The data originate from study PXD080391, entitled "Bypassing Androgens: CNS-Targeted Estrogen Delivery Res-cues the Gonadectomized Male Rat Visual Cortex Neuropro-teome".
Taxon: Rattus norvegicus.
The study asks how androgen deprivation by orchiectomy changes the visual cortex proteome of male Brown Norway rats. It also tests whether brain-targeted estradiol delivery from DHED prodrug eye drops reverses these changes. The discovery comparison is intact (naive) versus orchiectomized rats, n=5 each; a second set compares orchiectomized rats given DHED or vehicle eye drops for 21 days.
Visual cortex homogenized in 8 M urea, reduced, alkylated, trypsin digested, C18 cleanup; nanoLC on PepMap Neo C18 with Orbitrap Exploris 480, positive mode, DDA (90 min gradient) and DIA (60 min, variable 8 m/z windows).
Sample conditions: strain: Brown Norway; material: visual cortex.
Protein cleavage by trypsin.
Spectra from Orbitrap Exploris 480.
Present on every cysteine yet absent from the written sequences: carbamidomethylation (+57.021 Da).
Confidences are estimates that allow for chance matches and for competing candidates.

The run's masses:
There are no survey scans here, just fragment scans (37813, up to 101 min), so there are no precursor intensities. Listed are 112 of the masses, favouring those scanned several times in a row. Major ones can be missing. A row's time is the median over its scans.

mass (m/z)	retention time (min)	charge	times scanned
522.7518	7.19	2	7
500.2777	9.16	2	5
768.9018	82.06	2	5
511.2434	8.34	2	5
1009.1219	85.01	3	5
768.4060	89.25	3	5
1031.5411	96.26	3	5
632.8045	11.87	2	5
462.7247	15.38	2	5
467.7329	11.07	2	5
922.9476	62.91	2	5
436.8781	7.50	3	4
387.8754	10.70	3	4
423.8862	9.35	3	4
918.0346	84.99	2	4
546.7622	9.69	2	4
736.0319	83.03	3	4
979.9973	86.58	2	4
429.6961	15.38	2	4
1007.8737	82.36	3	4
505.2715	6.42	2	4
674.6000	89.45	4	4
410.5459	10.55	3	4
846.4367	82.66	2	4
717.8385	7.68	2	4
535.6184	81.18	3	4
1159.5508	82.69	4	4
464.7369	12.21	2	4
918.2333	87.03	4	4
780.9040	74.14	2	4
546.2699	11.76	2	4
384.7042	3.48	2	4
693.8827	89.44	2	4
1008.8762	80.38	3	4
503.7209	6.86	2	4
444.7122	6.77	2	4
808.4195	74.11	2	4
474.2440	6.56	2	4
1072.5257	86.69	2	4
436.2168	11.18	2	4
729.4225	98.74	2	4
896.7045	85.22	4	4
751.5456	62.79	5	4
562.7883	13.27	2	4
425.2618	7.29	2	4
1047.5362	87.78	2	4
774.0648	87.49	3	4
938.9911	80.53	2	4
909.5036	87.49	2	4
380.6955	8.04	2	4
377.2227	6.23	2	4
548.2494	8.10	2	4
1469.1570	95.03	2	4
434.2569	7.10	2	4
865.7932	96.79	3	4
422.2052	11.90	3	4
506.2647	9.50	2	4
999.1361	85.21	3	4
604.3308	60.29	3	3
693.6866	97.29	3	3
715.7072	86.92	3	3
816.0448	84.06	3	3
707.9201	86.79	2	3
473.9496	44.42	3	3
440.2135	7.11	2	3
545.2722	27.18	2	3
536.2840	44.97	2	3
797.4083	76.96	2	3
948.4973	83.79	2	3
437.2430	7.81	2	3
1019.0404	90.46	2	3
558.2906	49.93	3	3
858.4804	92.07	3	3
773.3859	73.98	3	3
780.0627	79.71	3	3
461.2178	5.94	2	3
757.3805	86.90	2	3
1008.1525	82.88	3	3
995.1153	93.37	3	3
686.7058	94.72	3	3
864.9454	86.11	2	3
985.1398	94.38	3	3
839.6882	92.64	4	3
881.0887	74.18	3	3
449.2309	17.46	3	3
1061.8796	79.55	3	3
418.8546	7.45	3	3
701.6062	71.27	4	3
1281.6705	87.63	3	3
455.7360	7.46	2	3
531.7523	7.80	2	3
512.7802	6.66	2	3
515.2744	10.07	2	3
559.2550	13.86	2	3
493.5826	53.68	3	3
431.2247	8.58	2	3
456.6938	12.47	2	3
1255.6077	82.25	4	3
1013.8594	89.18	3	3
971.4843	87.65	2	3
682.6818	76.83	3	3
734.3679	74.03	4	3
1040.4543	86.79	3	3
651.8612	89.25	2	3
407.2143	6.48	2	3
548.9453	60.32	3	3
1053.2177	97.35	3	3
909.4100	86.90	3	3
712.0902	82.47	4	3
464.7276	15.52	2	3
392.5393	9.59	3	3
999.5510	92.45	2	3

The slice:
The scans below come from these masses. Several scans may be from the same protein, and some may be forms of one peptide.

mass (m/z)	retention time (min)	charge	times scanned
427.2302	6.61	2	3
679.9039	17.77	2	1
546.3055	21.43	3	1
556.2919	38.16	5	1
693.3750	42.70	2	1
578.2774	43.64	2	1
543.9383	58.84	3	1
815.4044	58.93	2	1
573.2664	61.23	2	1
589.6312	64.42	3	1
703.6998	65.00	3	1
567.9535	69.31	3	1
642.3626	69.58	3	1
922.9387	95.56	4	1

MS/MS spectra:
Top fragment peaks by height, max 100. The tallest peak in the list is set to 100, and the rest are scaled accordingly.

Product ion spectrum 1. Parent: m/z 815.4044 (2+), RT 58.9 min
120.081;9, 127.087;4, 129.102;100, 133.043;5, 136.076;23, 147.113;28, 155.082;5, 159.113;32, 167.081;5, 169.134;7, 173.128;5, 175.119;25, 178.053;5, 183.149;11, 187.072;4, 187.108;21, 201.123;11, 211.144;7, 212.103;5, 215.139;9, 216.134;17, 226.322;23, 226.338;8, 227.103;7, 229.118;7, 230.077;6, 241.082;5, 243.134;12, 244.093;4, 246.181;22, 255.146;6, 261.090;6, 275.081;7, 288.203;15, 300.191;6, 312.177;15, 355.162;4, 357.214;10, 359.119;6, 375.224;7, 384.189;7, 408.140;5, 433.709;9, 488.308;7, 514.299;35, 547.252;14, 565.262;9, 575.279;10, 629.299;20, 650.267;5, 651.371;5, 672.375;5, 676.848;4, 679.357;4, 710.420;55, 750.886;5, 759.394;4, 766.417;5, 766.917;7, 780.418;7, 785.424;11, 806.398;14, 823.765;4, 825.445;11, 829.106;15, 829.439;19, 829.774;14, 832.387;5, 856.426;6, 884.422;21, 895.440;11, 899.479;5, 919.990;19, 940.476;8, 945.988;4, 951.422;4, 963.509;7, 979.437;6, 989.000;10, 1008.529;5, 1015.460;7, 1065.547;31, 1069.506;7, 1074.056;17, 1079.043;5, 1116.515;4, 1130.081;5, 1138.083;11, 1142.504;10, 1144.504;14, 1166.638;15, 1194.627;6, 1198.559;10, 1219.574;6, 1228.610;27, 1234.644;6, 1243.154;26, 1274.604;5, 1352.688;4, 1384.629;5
Matched peaks: {"129.10": "y1-H2O+", "136.08": "immonium Y", "147.11": "y1+", "187.07": "b2+", "246.18": "y2+", "357.21": "y3-H2O+", "375.22": "y3+", "384.19": "b4-H2O+", "408.14": "int(DEY)", "488.31": "y4+", "547.25": "b5-H2O+", "565.26": "b5+", "651.37": "y5+", "750.89": "y13++", "780.42": "y6+", "806.40": "precursor-H2O++", "832.39": "b8-H2O+", "895.44": "y7+", "979.44": "b9+", "1008.53": "y8+", "1065.55": "y9+", "1142.50": "b10+", "1228.61": "y10+", "1384.63": "b12+"}
Likeliest peptide: EGSKYGIDEYLEVK
How sure: confident, 99%
Source protein: Succinate-semialdehyde dehydrogenase, mitochondrial (Aldh5a1, P51650)

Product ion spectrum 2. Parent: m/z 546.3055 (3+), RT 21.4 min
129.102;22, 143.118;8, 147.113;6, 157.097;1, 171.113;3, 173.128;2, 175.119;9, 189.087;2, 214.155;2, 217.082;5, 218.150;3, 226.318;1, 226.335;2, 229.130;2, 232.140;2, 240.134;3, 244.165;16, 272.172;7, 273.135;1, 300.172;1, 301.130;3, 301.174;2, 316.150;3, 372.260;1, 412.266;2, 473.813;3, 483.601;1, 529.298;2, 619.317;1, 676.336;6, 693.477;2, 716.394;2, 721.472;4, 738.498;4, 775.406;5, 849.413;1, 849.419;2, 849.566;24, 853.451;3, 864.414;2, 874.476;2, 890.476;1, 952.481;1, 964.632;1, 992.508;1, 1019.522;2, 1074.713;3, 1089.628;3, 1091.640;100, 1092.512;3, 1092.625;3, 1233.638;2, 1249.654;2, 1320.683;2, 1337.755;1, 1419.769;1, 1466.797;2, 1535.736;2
Matched peaks: {"129.10": "y1-H2O+", "143.12": "a2+", "147.11": "y1+", "171.11": "b2+", "218.15": "y2+", "716.39": "y7+", "853.45": "y8+", "1249.65": "b11+", "1320.68": "b12+", "1337.76": "y12+", "1419.77": "b13+", "1466.80": "y13+"}
Likeliest peptide: AVEKVEKHVNDAVAK
How sure: probable, 90%
Source protein: Succinate-semialdehyde dehydrogenase, mitochondrial (Aldh5a1, P51650)

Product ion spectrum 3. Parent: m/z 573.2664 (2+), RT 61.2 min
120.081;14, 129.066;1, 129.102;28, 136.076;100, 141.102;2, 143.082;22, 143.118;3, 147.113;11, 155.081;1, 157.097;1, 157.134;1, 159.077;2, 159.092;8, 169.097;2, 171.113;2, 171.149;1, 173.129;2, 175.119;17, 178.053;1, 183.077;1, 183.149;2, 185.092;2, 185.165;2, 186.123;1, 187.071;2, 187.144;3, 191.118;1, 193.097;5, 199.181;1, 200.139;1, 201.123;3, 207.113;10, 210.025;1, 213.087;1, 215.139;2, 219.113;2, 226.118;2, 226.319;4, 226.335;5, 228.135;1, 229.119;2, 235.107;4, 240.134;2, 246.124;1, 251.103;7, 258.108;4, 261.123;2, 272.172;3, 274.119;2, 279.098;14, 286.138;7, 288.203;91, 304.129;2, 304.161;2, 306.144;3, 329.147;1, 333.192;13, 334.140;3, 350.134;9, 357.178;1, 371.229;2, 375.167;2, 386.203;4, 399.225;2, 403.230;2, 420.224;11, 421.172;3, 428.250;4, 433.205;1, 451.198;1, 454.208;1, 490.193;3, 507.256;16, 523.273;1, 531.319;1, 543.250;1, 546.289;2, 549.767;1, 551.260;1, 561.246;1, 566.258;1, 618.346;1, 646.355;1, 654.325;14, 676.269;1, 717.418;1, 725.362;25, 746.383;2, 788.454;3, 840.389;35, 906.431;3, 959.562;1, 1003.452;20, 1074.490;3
Matched peaks: {"120.08": "immonium F", "129.10": "y1-H2O+", "136.08": "immonium Y", "143.08": "b2+", "147.11": "y1+", "159.08": "int(DA-CO)", "159.09": "immonium W", "187.07": "int(DA)", "191.12": "int(AF-CO)", "207.11": "int(AY-CO)", "219.11": "int(AF)", "235.11": "int(AY)", "246.12": "int(SW-CO)", "251.10": "int(YD-CO)", "274.12": "int(SW)", "279.10": "int(YD)", "306.14": "b3+", "333.19": "y2+", "334.14": "int(DAF)", "350.13": "int(AYD)", "420.22": "y3+", "421.17": "b4+", "507.26": "y4+", "654.33": "y5+", "725.36": "y6+", "840.39": "y7+", "1003.45": "y8+", "1074.49": "y9+"}
Likeliest peptide: AAYDAFSSWK
How sure: confident, 99%
Source protein: Succinate-semialdehyde dehydrogenase, mitochondrial (Aldh5a1, P51650)

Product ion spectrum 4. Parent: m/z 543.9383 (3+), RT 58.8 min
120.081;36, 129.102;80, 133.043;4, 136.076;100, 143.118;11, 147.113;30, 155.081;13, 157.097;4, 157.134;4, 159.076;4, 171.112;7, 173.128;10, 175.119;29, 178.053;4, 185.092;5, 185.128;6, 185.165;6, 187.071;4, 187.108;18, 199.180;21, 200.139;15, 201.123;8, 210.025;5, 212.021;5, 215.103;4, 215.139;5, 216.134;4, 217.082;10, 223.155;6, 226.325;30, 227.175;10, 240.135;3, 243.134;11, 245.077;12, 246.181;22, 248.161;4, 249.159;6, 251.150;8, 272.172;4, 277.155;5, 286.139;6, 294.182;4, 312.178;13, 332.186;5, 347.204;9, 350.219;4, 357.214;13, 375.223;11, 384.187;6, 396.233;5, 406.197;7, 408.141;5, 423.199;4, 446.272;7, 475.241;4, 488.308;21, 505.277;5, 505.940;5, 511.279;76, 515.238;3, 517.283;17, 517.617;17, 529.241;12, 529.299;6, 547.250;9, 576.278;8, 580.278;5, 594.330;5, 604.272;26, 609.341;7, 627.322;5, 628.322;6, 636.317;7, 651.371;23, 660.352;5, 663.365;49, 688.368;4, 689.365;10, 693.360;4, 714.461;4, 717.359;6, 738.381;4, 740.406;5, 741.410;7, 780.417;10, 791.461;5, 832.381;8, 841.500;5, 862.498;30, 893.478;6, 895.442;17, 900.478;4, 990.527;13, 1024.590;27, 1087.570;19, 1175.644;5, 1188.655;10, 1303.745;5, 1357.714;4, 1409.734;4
The same neutral mass as scan 1, at another charge and at about the same time. Shared peaks include scan 1's b2+, y1+, y2+, y3+, y4+, y5+, y6+ and y7+.
Matched peaks: {"129.10": "y1-H2O+", "136.08": "immonium Y", "147.11": "y1+", "159.08": "a2+", "187.07": "b2+", "246.18": "y2+", "286.14": "int(GID)", "357.21": "y3-H2O+", "375.22": "y3+", "384.19": "b4-H2O+", "406.20": "int(EYL)", "408.14": "int(DEY)", "488.31": "y4+", "547.25": "b5-H2O+", "604.27": "b6-H2O+", "651.37": "y5+", "717.36": "b7-H2O+", "780.42": "y6+", "832.38": "b8-H2O+", "895.44": "y7+"}
Likeliest peptide: EGSKYGIDEYLEVK
How sure: confident, 99%
Source protein: Succinate-semialdehyde dehydrogenase, mitochondrial (Aldh5a1, P51650)

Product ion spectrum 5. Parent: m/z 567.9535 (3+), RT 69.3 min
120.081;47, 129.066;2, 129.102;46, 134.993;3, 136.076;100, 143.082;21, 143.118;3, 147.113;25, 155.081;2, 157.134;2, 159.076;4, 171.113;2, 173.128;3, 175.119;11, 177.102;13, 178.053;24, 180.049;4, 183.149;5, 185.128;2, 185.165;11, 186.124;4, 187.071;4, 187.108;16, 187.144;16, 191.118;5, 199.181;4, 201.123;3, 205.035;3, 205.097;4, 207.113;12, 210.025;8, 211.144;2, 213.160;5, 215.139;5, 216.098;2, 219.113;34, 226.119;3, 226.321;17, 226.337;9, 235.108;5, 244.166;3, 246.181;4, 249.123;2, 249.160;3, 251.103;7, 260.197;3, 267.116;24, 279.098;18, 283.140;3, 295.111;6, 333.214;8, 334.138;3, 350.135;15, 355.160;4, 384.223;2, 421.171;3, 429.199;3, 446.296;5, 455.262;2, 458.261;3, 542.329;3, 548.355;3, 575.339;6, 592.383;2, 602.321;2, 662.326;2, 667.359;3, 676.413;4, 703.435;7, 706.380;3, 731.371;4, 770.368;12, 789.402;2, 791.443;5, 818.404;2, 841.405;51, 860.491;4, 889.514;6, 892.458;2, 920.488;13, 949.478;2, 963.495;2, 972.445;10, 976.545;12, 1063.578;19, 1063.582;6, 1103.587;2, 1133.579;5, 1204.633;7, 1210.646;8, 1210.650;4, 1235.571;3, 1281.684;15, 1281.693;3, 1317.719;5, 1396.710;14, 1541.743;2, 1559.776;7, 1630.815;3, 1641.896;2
Compared with scan 3, the neutral mass is about 556.32 Da heavier. The peaks in common include that scan's b2+, b4+ and y1+. Shifted by that mass: scan 3's y2+ to 889.51 (y7+ here), y3+ to 976.55 (y8+ here), y4+ to 1063.58 (y9+ here), y5+ to 1210.65 (y10+ here), y6+ to 1281.68 (y11+ here).
Matched peaks: {"120.08": "immonium F", "129.10": "y1-H2O+", "136.08": "immonium Y", "143.08": "b2+", "147.11": "y1+", "215.14": "y4-NH3++", "246.18": "y2+", "333.21": "y3+", "334.14": "int(DAF)", "350.14": "int(AYD)", "421.17": "b4+", "446.30": "y4+", "458.26": "int(KEIS)", "575.34": "y5+", "703.44": "y6+", "889.51": "y7+", "976.55": "y8+", "1063.58": "y9+", "1210.65": "y10+", "1281.68": "y11+", "1396.71": "y12+", "1559.78": "y13+", "1630.82": "y14+"}
Likeliest peptide: AAYDAFSSWKEISVK
How sure: confident, 99%
Source protein: Succinate-semialdehyde dehydrogenase, mitochondrial (Aldh5a1, P51650)

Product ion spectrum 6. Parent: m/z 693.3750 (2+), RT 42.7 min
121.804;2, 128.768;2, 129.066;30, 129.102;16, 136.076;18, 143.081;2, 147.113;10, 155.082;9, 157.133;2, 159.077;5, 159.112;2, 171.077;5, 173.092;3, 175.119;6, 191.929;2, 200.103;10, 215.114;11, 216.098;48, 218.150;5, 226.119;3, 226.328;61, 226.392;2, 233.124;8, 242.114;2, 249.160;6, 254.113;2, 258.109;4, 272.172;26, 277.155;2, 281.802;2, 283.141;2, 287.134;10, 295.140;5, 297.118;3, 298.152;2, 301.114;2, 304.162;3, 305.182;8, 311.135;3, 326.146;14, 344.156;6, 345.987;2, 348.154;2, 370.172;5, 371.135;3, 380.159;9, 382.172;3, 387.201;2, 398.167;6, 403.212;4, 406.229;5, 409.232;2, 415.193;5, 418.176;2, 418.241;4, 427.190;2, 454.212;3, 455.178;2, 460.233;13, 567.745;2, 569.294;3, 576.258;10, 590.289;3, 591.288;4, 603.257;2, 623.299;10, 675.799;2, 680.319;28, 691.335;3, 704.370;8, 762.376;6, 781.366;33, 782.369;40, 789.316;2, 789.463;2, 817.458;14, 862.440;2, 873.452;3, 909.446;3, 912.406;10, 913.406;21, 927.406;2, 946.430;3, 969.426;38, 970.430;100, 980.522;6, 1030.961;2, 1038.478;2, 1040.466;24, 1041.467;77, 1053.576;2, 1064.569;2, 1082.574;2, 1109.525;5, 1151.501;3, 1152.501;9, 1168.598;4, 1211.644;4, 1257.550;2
Matched peaks: {"129.10": "y1-H2O+", "136.08": "immonium Y", "147.11": "y1+", "218.15": "y2+", "305.18": "y3+", "406.23": "y4+", "409.23": "b7++", "569.29": "y5+", "591.29": "b5+", "704.37": "b6+", "789.46": "a7+", "817.46": "b7+", "980.52": "b8+", "1168.60": "b10+"}
Likeliest peptide: RVYGDIIYTSAK
How sure: probable, 90%
Source protein: Succinate-semialdehyde dehydrogenase, mitochondrial (Aldh5a1, P51650)
Another precursor seems to contribute: GASQAGMTGYGMPR, charge 2, m/z 692.31; its peaks: b2+ 129.07, y1+ 175.12, b3+ 216.10, y2+ 272.17, b4+ 344.16, y3+ 403.21, b5+ 415.19, y4+ 460.23, b7+ 603.26, y5+ 623.30, y6+ 680.32, y7+ 781.37, y8+ 912.41, y9+ 969.43, y10+ 1040.47

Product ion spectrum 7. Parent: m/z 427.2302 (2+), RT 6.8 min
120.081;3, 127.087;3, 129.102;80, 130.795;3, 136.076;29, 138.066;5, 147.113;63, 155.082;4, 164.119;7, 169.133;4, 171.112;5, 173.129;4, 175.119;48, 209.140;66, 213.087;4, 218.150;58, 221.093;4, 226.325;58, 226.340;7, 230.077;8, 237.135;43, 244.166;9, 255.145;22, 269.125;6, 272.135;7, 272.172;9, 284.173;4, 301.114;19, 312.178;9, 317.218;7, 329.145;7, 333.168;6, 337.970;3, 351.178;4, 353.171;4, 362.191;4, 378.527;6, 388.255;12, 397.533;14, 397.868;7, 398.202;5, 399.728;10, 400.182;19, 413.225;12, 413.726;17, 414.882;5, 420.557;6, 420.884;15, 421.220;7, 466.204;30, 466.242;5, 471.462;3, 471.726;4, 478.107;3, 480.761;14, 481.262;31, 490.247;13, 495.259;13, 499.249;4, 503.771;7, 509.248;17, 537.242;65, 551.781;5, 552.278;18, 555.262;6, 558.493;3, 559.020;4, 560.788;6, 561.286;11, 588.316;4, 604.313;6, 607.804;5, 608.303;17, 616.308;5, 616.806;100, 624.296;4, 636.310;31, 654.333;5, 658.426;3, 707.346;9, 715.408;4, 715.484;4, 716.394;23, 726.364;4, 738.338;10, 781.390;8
Compared with scan 2, this peptide measures about 783.45 Da lighter. The peaks in common include that scan's y1+, y2+ and y7+. Shifted by that mass: that scan's b11+ to 466.20 (b4+ here), b12+ to 537.24 (b5+ here), b13+ to 636.31 (b6+ here).
Matched peaks: {"129.10": "y1-H2O+", "147.11": "y1+", "209.14": "a2+", "218.15": "y2+", "237.14": "b2+", "269.13": "b5++", "301.11": "int(NDA)", "317.22": "y3+", "329.15": "int(VND)", "333.17": "b3-H2O+", "351.18": "b3+", "388.26": "y4+", "400.18": "int(VNDA)", "466.20": "b4+", "509.25": "a5+", "537.24": "b5+", "636.31": "b6+", "707.35": "b7+", "716.39": "y7+"}
Likeliest peptide: HVNDAVAK
How sure: confident, 99%
Source protein: Succinate-semialdehyde dehydrogenase, mitochondrial (Aldh5a1, P51650)

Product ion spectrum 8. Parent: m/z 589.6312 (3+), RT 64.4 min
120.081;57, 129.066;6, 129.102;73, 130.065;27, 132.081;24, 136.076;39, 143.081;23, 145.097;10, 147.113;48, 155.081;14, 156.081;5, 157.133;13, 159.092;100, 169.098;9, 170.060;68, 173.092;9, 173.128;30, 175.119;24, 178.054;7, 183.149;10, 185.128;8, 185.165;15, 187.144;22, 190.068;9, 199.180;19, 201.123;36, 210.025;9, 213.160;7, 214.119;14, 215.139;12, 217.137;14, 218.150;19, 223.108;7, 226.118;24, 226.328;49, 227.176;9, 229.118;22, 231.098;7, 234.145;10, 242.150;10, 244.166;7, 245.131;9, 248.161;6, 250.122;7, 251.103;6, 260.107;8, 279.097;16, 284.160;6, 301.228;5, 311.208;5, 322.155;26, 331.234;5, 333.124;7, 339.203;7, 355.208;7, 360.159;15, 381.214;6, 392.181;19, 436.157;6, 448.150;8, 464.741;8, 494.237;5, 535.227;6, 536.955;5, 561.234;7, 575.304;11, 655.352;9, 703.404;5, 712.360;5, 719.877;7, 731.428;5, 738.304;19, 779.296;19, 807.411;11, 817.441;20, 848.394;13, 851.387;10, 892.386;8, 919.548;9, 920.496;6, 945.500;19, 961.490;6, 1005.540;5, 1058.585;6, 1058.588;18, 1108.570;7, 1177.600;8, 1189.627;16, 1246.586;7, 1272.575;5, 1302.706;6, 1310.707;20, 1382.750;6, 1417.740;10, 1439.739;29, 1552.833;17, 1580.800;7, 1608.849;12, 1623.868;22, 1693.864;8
Matched peaks: {"129.10": "y1-H2O+", "136.08": "immonium Y", "147.11": "y1+", "159.09": "immonium W", "201.12": "y2-NH3+", "218.15": "y2+", "322.16": "a2+", "331.23": "y3+", "360.16": "int(DLM)", "392.18": "int(YDL)", "464.74": "y8-NH3++", "575.30": "y5+", "703.40": "y6+", "817.44": "y7+", "945.50": "y8+", "1058.59": "y9+", "1189.63": "y10+", "1302.71": "y11+", "1417.74": "y12+", "1580.80": "y13+"}
Likeliest peptide: WYDLMIQNKDELAK
How sure: confident, 99%
Source protein: Succinate-semialdehyde dehydrogenase, mitochondrial (Aldh5a1, P51650)

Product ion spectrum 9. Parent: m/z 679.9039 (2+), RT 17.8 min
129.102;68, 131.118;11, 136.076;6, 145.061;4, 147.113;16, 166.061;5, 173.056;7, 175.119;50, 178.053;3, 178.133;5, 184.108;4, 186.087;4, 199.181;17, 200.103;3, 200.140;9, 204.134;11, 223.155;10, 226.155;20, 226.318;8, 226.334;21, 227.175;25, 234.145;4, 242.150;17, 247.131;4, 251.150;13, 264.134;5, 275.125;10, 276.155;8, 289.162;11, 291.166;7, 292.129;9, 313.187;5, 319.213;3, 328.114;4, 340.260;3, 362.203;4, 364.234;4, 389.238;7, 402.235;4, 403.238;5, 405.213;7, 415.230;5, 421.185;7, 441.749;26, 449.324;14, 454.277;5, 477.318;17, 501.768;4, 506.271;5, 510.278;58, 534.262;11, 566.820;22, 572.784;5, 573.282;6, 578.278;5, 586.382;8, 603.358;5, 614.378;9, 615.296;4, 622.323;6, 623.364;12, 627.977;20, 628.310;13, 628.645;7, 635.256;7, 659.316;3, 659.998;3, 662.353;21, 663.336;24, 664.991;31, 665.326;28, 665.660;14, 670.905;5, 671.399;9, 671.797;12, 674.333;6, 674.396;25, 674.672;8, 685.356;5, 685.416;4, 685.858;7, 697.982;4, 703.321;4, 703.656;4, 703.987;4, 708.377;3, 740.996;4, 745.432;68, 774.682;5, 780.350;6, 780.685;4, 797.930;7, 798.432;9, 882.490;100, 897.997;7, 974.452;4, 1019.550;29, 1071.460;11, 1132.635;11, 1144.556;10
Matched peaks: {"175.12": "y1+", "186.09": "int(AN)", "199.18": "a2+", "223.16": "int(LH-CO)", "227.18": "b2+", "247.13": "int(HH-CO)", "251.15": "int(LH)", "275.13": "int(HH)", "340.26": "b3+", "364.23": "int(LLH)", "441.75": "y8++", "449.32": "a4+", "477.32": "b4+", "501.77": "y9-NH3++", "510.28": "y9++", "566.82": "y10++", "586.38": "a5+", "603.36": "y5+", "614.38": "b5+", "623.36": "y11++", "670.91": "precursor-H2O++", "674.40": "y6+", "685.42": "b6+", "745.43": "y7+", "882.49": "y8+", "1019.55": "y9+", "1132.64": "y10+"}
Likeliest peptide: ILLHHAANSVKR
How sure: confident, 99%
Source protein: Succinate-semialdehyde dehydrogenase, mitochondrial (Aldh5a1, P51650)
Another precursor seems to contribute: IQAKPKPKPNQNLSEASGK, charge 3, m/z 679.05; its peaks: y1+ 147.11, y2+ 204.13, b2+ 242.15, y3+ 291.17, b3+ 313.19, y4+ 362.20, y6+ 578.28, y11+ 1144.56

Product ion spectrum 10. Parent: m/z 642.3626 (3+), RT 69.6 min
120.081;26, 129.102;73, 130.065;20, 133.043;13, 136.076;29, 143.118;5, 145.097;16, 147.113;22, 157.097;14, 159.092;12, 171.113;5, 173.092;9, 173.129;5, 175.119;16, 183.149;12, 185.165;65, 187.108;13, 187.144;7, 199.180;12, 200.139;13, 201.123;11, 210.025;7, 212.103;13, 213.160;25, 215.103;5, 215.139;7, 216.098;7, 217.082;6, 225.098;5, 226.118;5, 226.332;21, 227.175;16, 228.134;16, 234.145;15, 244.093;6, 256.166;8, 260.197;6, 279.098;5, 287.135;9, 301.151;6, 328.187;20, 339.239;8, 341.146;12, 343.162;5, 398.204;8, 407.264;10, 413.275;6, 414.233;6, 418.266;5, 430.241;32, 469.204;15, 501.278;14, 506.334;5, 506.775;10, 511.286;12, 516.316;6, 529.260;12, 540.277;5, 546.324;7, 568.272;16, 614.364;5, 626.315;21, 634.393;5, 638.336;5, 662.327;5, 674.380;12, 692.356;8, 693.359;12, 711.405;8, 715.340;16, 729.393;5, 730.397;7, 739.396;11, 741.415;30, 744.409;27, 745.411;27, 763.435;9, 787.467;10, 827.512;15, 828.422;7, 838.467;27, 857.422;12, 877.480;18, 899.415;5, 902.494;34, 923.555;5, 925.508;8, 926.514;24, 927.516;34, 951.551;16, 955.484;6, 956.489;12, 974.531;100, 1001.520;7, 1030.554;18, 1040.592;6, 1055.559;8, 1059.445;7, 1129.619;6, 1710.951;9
Matched peaks: {"120.08": "immonium F", "129.10": "y1-H2O+", "147.11": "y1+", "185.17": "a2+", "213.16": "b2+", "260.20": "y2+", "301.15": "int(KGD)", "328.19": "b3+", "341.15": "int(PNE)", "398.20": "int(KGDP)", "407.26": "y3+", "414.23": "int(DIKG)", "430.24": "y7-H2O++", "469.20": "int(PNEQ)", "506.33": "y4+", "568.27": "int(PNEQV)", "634.39": "y5+", "715.34": "int(PNEQVF)", "741.42": "b7+", "763.44": "y6+", "838.47": "b8+", "877.48": "y7+", "923.56": "a9+", "951.55": "b9+", "974.53": "y8+"}
Likeliest peptide: LVDIKGDPIPNEQVFIK
How sure: confident, 99%
Source protein: Murinoglobulin-1 (Mug1, Q03626) (or a close relative)
Another precursor seems to contribute: GVVQDLQQAISK, charge 2, m/z 643.36; its peaks: b2+ 157.10, y2+ 234.15, b3+ 256.17, y4+ 418.27, y5+ 546.32, y6+ 674.38, y7+ 787.47, y8+ 902.49, y9+ 1030.55, y10+ 1129.62

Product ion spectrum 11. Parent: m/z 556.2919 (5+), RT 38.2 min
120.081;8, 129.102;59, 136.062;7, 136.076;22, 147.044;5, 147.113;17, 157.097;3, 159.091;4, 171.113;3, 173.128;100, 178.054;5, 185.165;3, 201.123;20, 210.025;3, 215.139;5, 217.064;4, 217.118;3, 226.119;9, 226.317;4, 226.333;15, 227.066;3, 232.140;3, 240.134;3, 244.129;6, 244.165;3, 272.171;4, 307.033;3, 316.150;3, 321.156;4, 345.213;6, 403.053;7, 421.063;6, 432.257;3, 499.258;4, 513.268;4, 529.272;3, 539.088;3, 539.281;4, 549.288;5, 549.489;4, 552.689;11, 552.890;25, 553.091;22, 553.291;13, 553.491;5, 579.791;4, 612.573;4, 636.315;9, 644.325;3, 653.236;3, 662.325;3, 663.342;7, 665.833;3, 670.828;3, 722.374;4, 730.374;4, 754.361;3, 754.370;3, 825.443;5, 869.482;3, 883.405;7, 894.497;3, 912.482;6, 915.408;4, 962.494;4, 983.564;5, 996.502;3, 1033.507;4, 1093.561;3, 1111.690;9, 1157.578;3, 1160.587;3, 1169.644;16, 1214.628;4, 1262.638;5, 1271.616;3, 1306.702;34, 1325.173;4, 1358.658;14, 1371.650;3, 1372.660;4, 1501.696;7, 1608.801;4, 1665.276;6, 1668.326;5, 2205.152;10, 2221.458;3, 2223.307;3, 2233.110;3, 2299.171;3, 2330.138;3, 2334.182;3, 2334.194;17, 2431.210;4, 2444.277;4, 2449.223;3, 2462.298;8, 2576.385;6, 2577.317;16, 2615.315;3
Matched peaks: {"129.10": "y1-H2O+", "147.11": "y1+", "159.09": "immonium W", "173.13": "a2+", "201.12": "b2+", "226.12": "int(PQ)", "244.13": "int(DK)", "316.15": "b3+", "345.21": "y3+", "513.27": "b9-NH3++", "552.69": "precursor-H2O^5", "552.89": "precursor-NH3^5", "553.09": "precursor-NH3^5 isotope", "553.29": "precursor-NH3^5 2nd isotope", "553.49": "precursor-NH3^5 3rd isotope", "636.32": "b11++", "644.33": "b6+", "670.83": "b12-H2O++", "983.56": "y8+", "1157.58": "b10+", "1169.64": "y9+", "1271.62": "b11+", "1306.70": "y10+", "1358.66": "b12+", "1608.80": "b14+", "2205.15": "y18+", "2334.19": "y19+", "2444.28": "y20-H2O+", "2462.30": "y20+", "2577.32": "y21+"}
Likeliest peptide: SLDKEAIREDNSIHWERPQKPTK
How sure: confident, 99%
Source protein: Murinoglobulin-1 (Mug1, Q03626)

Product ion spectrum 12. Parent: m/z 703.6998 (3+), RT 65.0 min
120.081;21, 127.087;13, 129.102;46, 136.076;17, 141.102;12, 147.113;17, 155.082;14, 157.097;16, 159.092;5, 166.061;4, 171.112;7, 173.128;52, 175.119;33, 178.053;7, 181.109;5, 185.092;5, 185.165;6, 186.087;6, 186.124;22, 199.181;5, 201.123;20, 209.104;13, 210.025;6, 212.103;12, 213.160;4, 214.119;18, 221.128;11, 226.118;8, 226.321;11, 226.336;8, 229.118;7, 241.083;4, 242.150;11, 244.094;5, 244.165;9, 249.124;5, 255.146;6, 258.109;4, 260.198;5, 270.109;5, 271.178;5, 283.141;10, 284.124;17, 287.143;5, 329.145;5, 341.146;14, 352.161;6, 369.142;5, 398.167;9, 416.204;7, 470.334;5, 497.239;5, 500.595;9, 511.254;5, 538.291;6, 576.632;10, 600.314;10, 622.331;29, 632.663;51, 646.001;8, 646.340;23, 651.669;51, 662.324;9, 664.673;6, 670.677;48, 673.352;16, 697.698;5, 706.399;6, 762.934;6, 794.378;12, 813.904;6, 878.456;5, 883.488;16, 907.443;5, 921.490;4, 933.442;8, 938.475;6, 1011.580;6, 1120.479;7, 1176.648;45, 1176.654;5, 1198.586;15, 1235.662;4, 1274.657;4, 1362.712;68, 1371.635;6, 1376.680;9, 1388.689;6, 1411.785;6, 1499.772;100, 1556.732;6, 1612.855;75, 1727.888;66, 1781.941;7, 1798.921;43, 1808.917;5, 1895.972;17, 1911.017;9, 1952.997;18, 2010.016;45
Matched peaks: {"120.08": "immonium F", "127.09": "int(GP-CO)", "129.10": "a2+", "155.08": "int(GP)", "157.10": "b2+", "175.12": "y1+", "181.11": "int(HA-CO)", "186.12": "a3+", "201.12": "int(DL-CO)", "209.10": "int(HA)", "212.10": "int(GGP)", "214.12": "b3+", "226.12": "int(GPA)", "229.12": "int(DL)", "283.14": "int(GGPA)", "284.12": "int(PAD)", "341.15": "int(GPAD)", "497.24": "b6+", "622.33": "y6+", "632.66": "y18+++", "646.34": "y12++", "651.67": "y19+++", "670.68": "y20+++", "673.35": "y13-NH3++", "697.70": "precursor-H2O+++", "794.38": "y8+", "933.44": "b10+", "1176.65": "y11+", "1274.66": "y12-NH3+", "1362.71": "y13+", "1499.77": "y14+", "1612.86": "y15+", "1727.89": "y16+", "1798.92": "y17+", "1895.97": "y18+", "1953.00": "y19+", "2010.02": "y20+"}
Likeliest peptide: VGGPADLHADLLRGDSFVGGR
How sure: confident, 99%
Source protein: Succinate-semialdehyde dehydrogenase, mitochondrial (Aldh5a1, P51650)

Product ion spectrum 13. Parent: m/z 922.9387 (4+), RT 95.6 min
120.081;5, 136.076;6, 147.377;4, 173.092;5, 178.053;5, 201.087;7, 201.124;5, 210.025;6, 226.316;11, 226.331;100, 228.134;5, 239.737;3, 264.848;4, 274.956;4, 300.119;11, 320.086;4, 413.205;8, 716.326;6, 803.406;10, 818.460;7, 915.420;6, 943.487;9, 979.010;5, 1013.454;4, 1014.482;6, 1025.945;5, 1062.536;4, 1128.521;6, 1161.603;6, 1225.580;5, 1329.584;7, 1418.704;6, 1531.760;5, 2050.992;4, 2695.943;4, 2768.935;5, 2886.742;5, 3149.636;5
Matched peaks: {"120.08": "immonium F", "136.08": "immonium Y", "173.09": "a2+", "201.09": "b2+", "716.33": "y6+", "915.42": "y8+", "1014.48": "y9+", "1329.58": "y12+"}
Likeliest peptide: EAINQGMDEELERDEKVFLLGEEVAQYDGAYK
How sure: possible, 60%
Source protein: Pyruvate dehydrogenase E1 component subunit beta, mitochondrial (Pdhb, P49432), if the peptide is right

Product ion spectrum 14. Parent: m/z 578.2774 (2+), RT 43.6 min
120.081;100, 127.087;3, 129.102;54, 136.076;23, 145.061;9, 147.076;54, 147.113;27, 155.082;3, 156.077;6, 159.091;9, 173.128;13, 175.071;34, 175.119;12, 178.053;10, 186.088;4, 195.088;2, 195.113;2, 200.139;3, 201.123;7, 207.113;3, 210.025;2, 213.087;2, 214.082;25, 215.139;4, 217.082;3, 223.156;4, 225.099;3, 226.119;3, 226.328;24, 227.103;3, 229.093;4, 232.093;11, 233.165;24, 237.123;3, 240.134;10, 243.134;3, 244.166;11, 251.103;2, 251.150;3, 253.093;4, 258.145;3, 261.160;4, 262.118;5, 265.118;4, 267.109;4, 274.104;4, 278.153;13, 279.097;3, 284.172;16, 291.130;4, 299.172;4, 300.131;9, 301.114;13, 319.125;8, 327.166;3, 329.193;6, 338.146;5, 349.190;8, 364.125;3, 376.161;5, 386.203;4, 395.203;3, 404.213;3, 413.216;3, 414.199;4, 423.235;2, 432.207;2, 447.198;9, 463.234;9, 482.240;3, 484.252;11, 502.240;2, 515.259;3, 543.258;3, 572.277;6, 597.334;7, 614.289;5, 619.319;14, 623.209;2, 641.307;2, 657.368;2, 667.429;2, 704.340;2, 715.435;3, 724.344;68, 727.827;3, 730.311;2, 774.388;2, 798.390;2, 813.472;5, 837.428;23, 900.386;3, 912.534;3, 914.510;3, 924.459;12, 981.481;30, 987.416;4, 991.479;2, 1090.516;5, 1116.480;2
Matched peaks: {"120.08": "immonium F", "129.10": "y1-H2O+", "145.06": "int(SG)", "147.08": "a2+", "147.11": "y1+", "173.13": "int(SL-CO)", "175.07": "b2+", "186.09": "int(NA)", "201.12": "int(SL)", "214.08": "b3-H2O+", "229.09": "int(NN)", "232.09": "b3+", "240.13": "int(GSL-H2O)", "258.15": "int(GSL)", "262.12": "int(FN)", "278.15": "y2+", "291.13": "a4+", "300.13": "int(NNA)", "301.11": "b4-H2O+", "319.13": "b4+", "349.19": "y3+", "376.16": "int(FNN)", "404.21": "a5+", "414.20": "b5-H2O+", "432.21": "b5+", "447.20": "int(FNNA)", "463.23": "y4+", "482.24": "y9-H2O++", "724.34": "y6+", "837.43": "y7+", "924.46": "y8+", "981.48": "y9+"}
Likeliest peptide: SSGSLFNNAMK
How sure: confident, 99%
Source protein: Murinoglobulin-1 (Mug1, Q03626) (or a close relative)
Another precursor seems to contribute: FLQDHGSDSFLAEHK, charge 3, m/z 577.61; its peaks: b2+ 261.16, y2+ 284.17, y3+ 413.22, y4+ 484.25, y5+ 597.33, b5+ 641.31, b8+ 900.39, b9+ 987.42, y10+ 1090.52

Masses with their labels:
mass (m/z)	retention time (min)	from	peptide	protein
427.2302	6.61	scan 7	HVNDAVAK	Aldh5a1
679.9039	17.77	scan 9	ILLHHAANSVKR	Aldh5a1
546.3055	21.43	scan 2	AVEKVEKHVNDAVAK	Aldh5a1
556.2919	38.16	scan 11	SLDKEAIREDNSIHWERPQKPTK	Mug1
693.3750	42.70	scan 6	RVYGDIIYTSAK	Aldh5a1
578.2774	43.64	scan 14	SSGSLFNNAMK	Mug1 (or a close relative)
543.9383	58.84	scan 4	EGSKYGIDEYLEVK	Aldh5a1
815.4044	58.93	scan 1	EGSKYGIDEYLEVK	Aldh5a1
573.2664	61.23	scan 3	AAYDAFSSWK	Aldh5a1
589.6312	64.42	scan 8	WYDLMIQNKDELAK	Aldh5a1
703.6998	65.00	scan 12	VGGPADLHADLLRGDSFVGGR	Aldh5a1
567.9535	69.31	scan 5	AAYDAFSSWKEISVK	Aldh5a1
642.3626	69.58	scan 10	LVDIKGDPIPNEQVFIK	Mug1 (or a close relative)
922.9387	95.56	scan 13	EAINQGMDEELERDEKVFLLGEEVAQYDGAYK (uncertain)	Pdhb, if the peptide is right

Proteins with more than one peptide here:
- Scans 1, 2, 3, 4, 5, 6, 7, 8, 9 and 12: 9 peptides of Succinate-semialdehyde dehydrogenase, mitochondrial (Aldh5a1, P51650). These scans cover residues 36-56, 92-106, 115-128, 161-172, 279-290, 376-390 and 503-516 of its 523 residues.
- Scans 10, 11 and 14: 3 peptides of Murinoglobulin-1 (Mug1, Q03626). These scans cover residues 369-385, 1095-1105 and 1182-1204 of its 1487 residues. 2 of the peptides could also come from a close relative.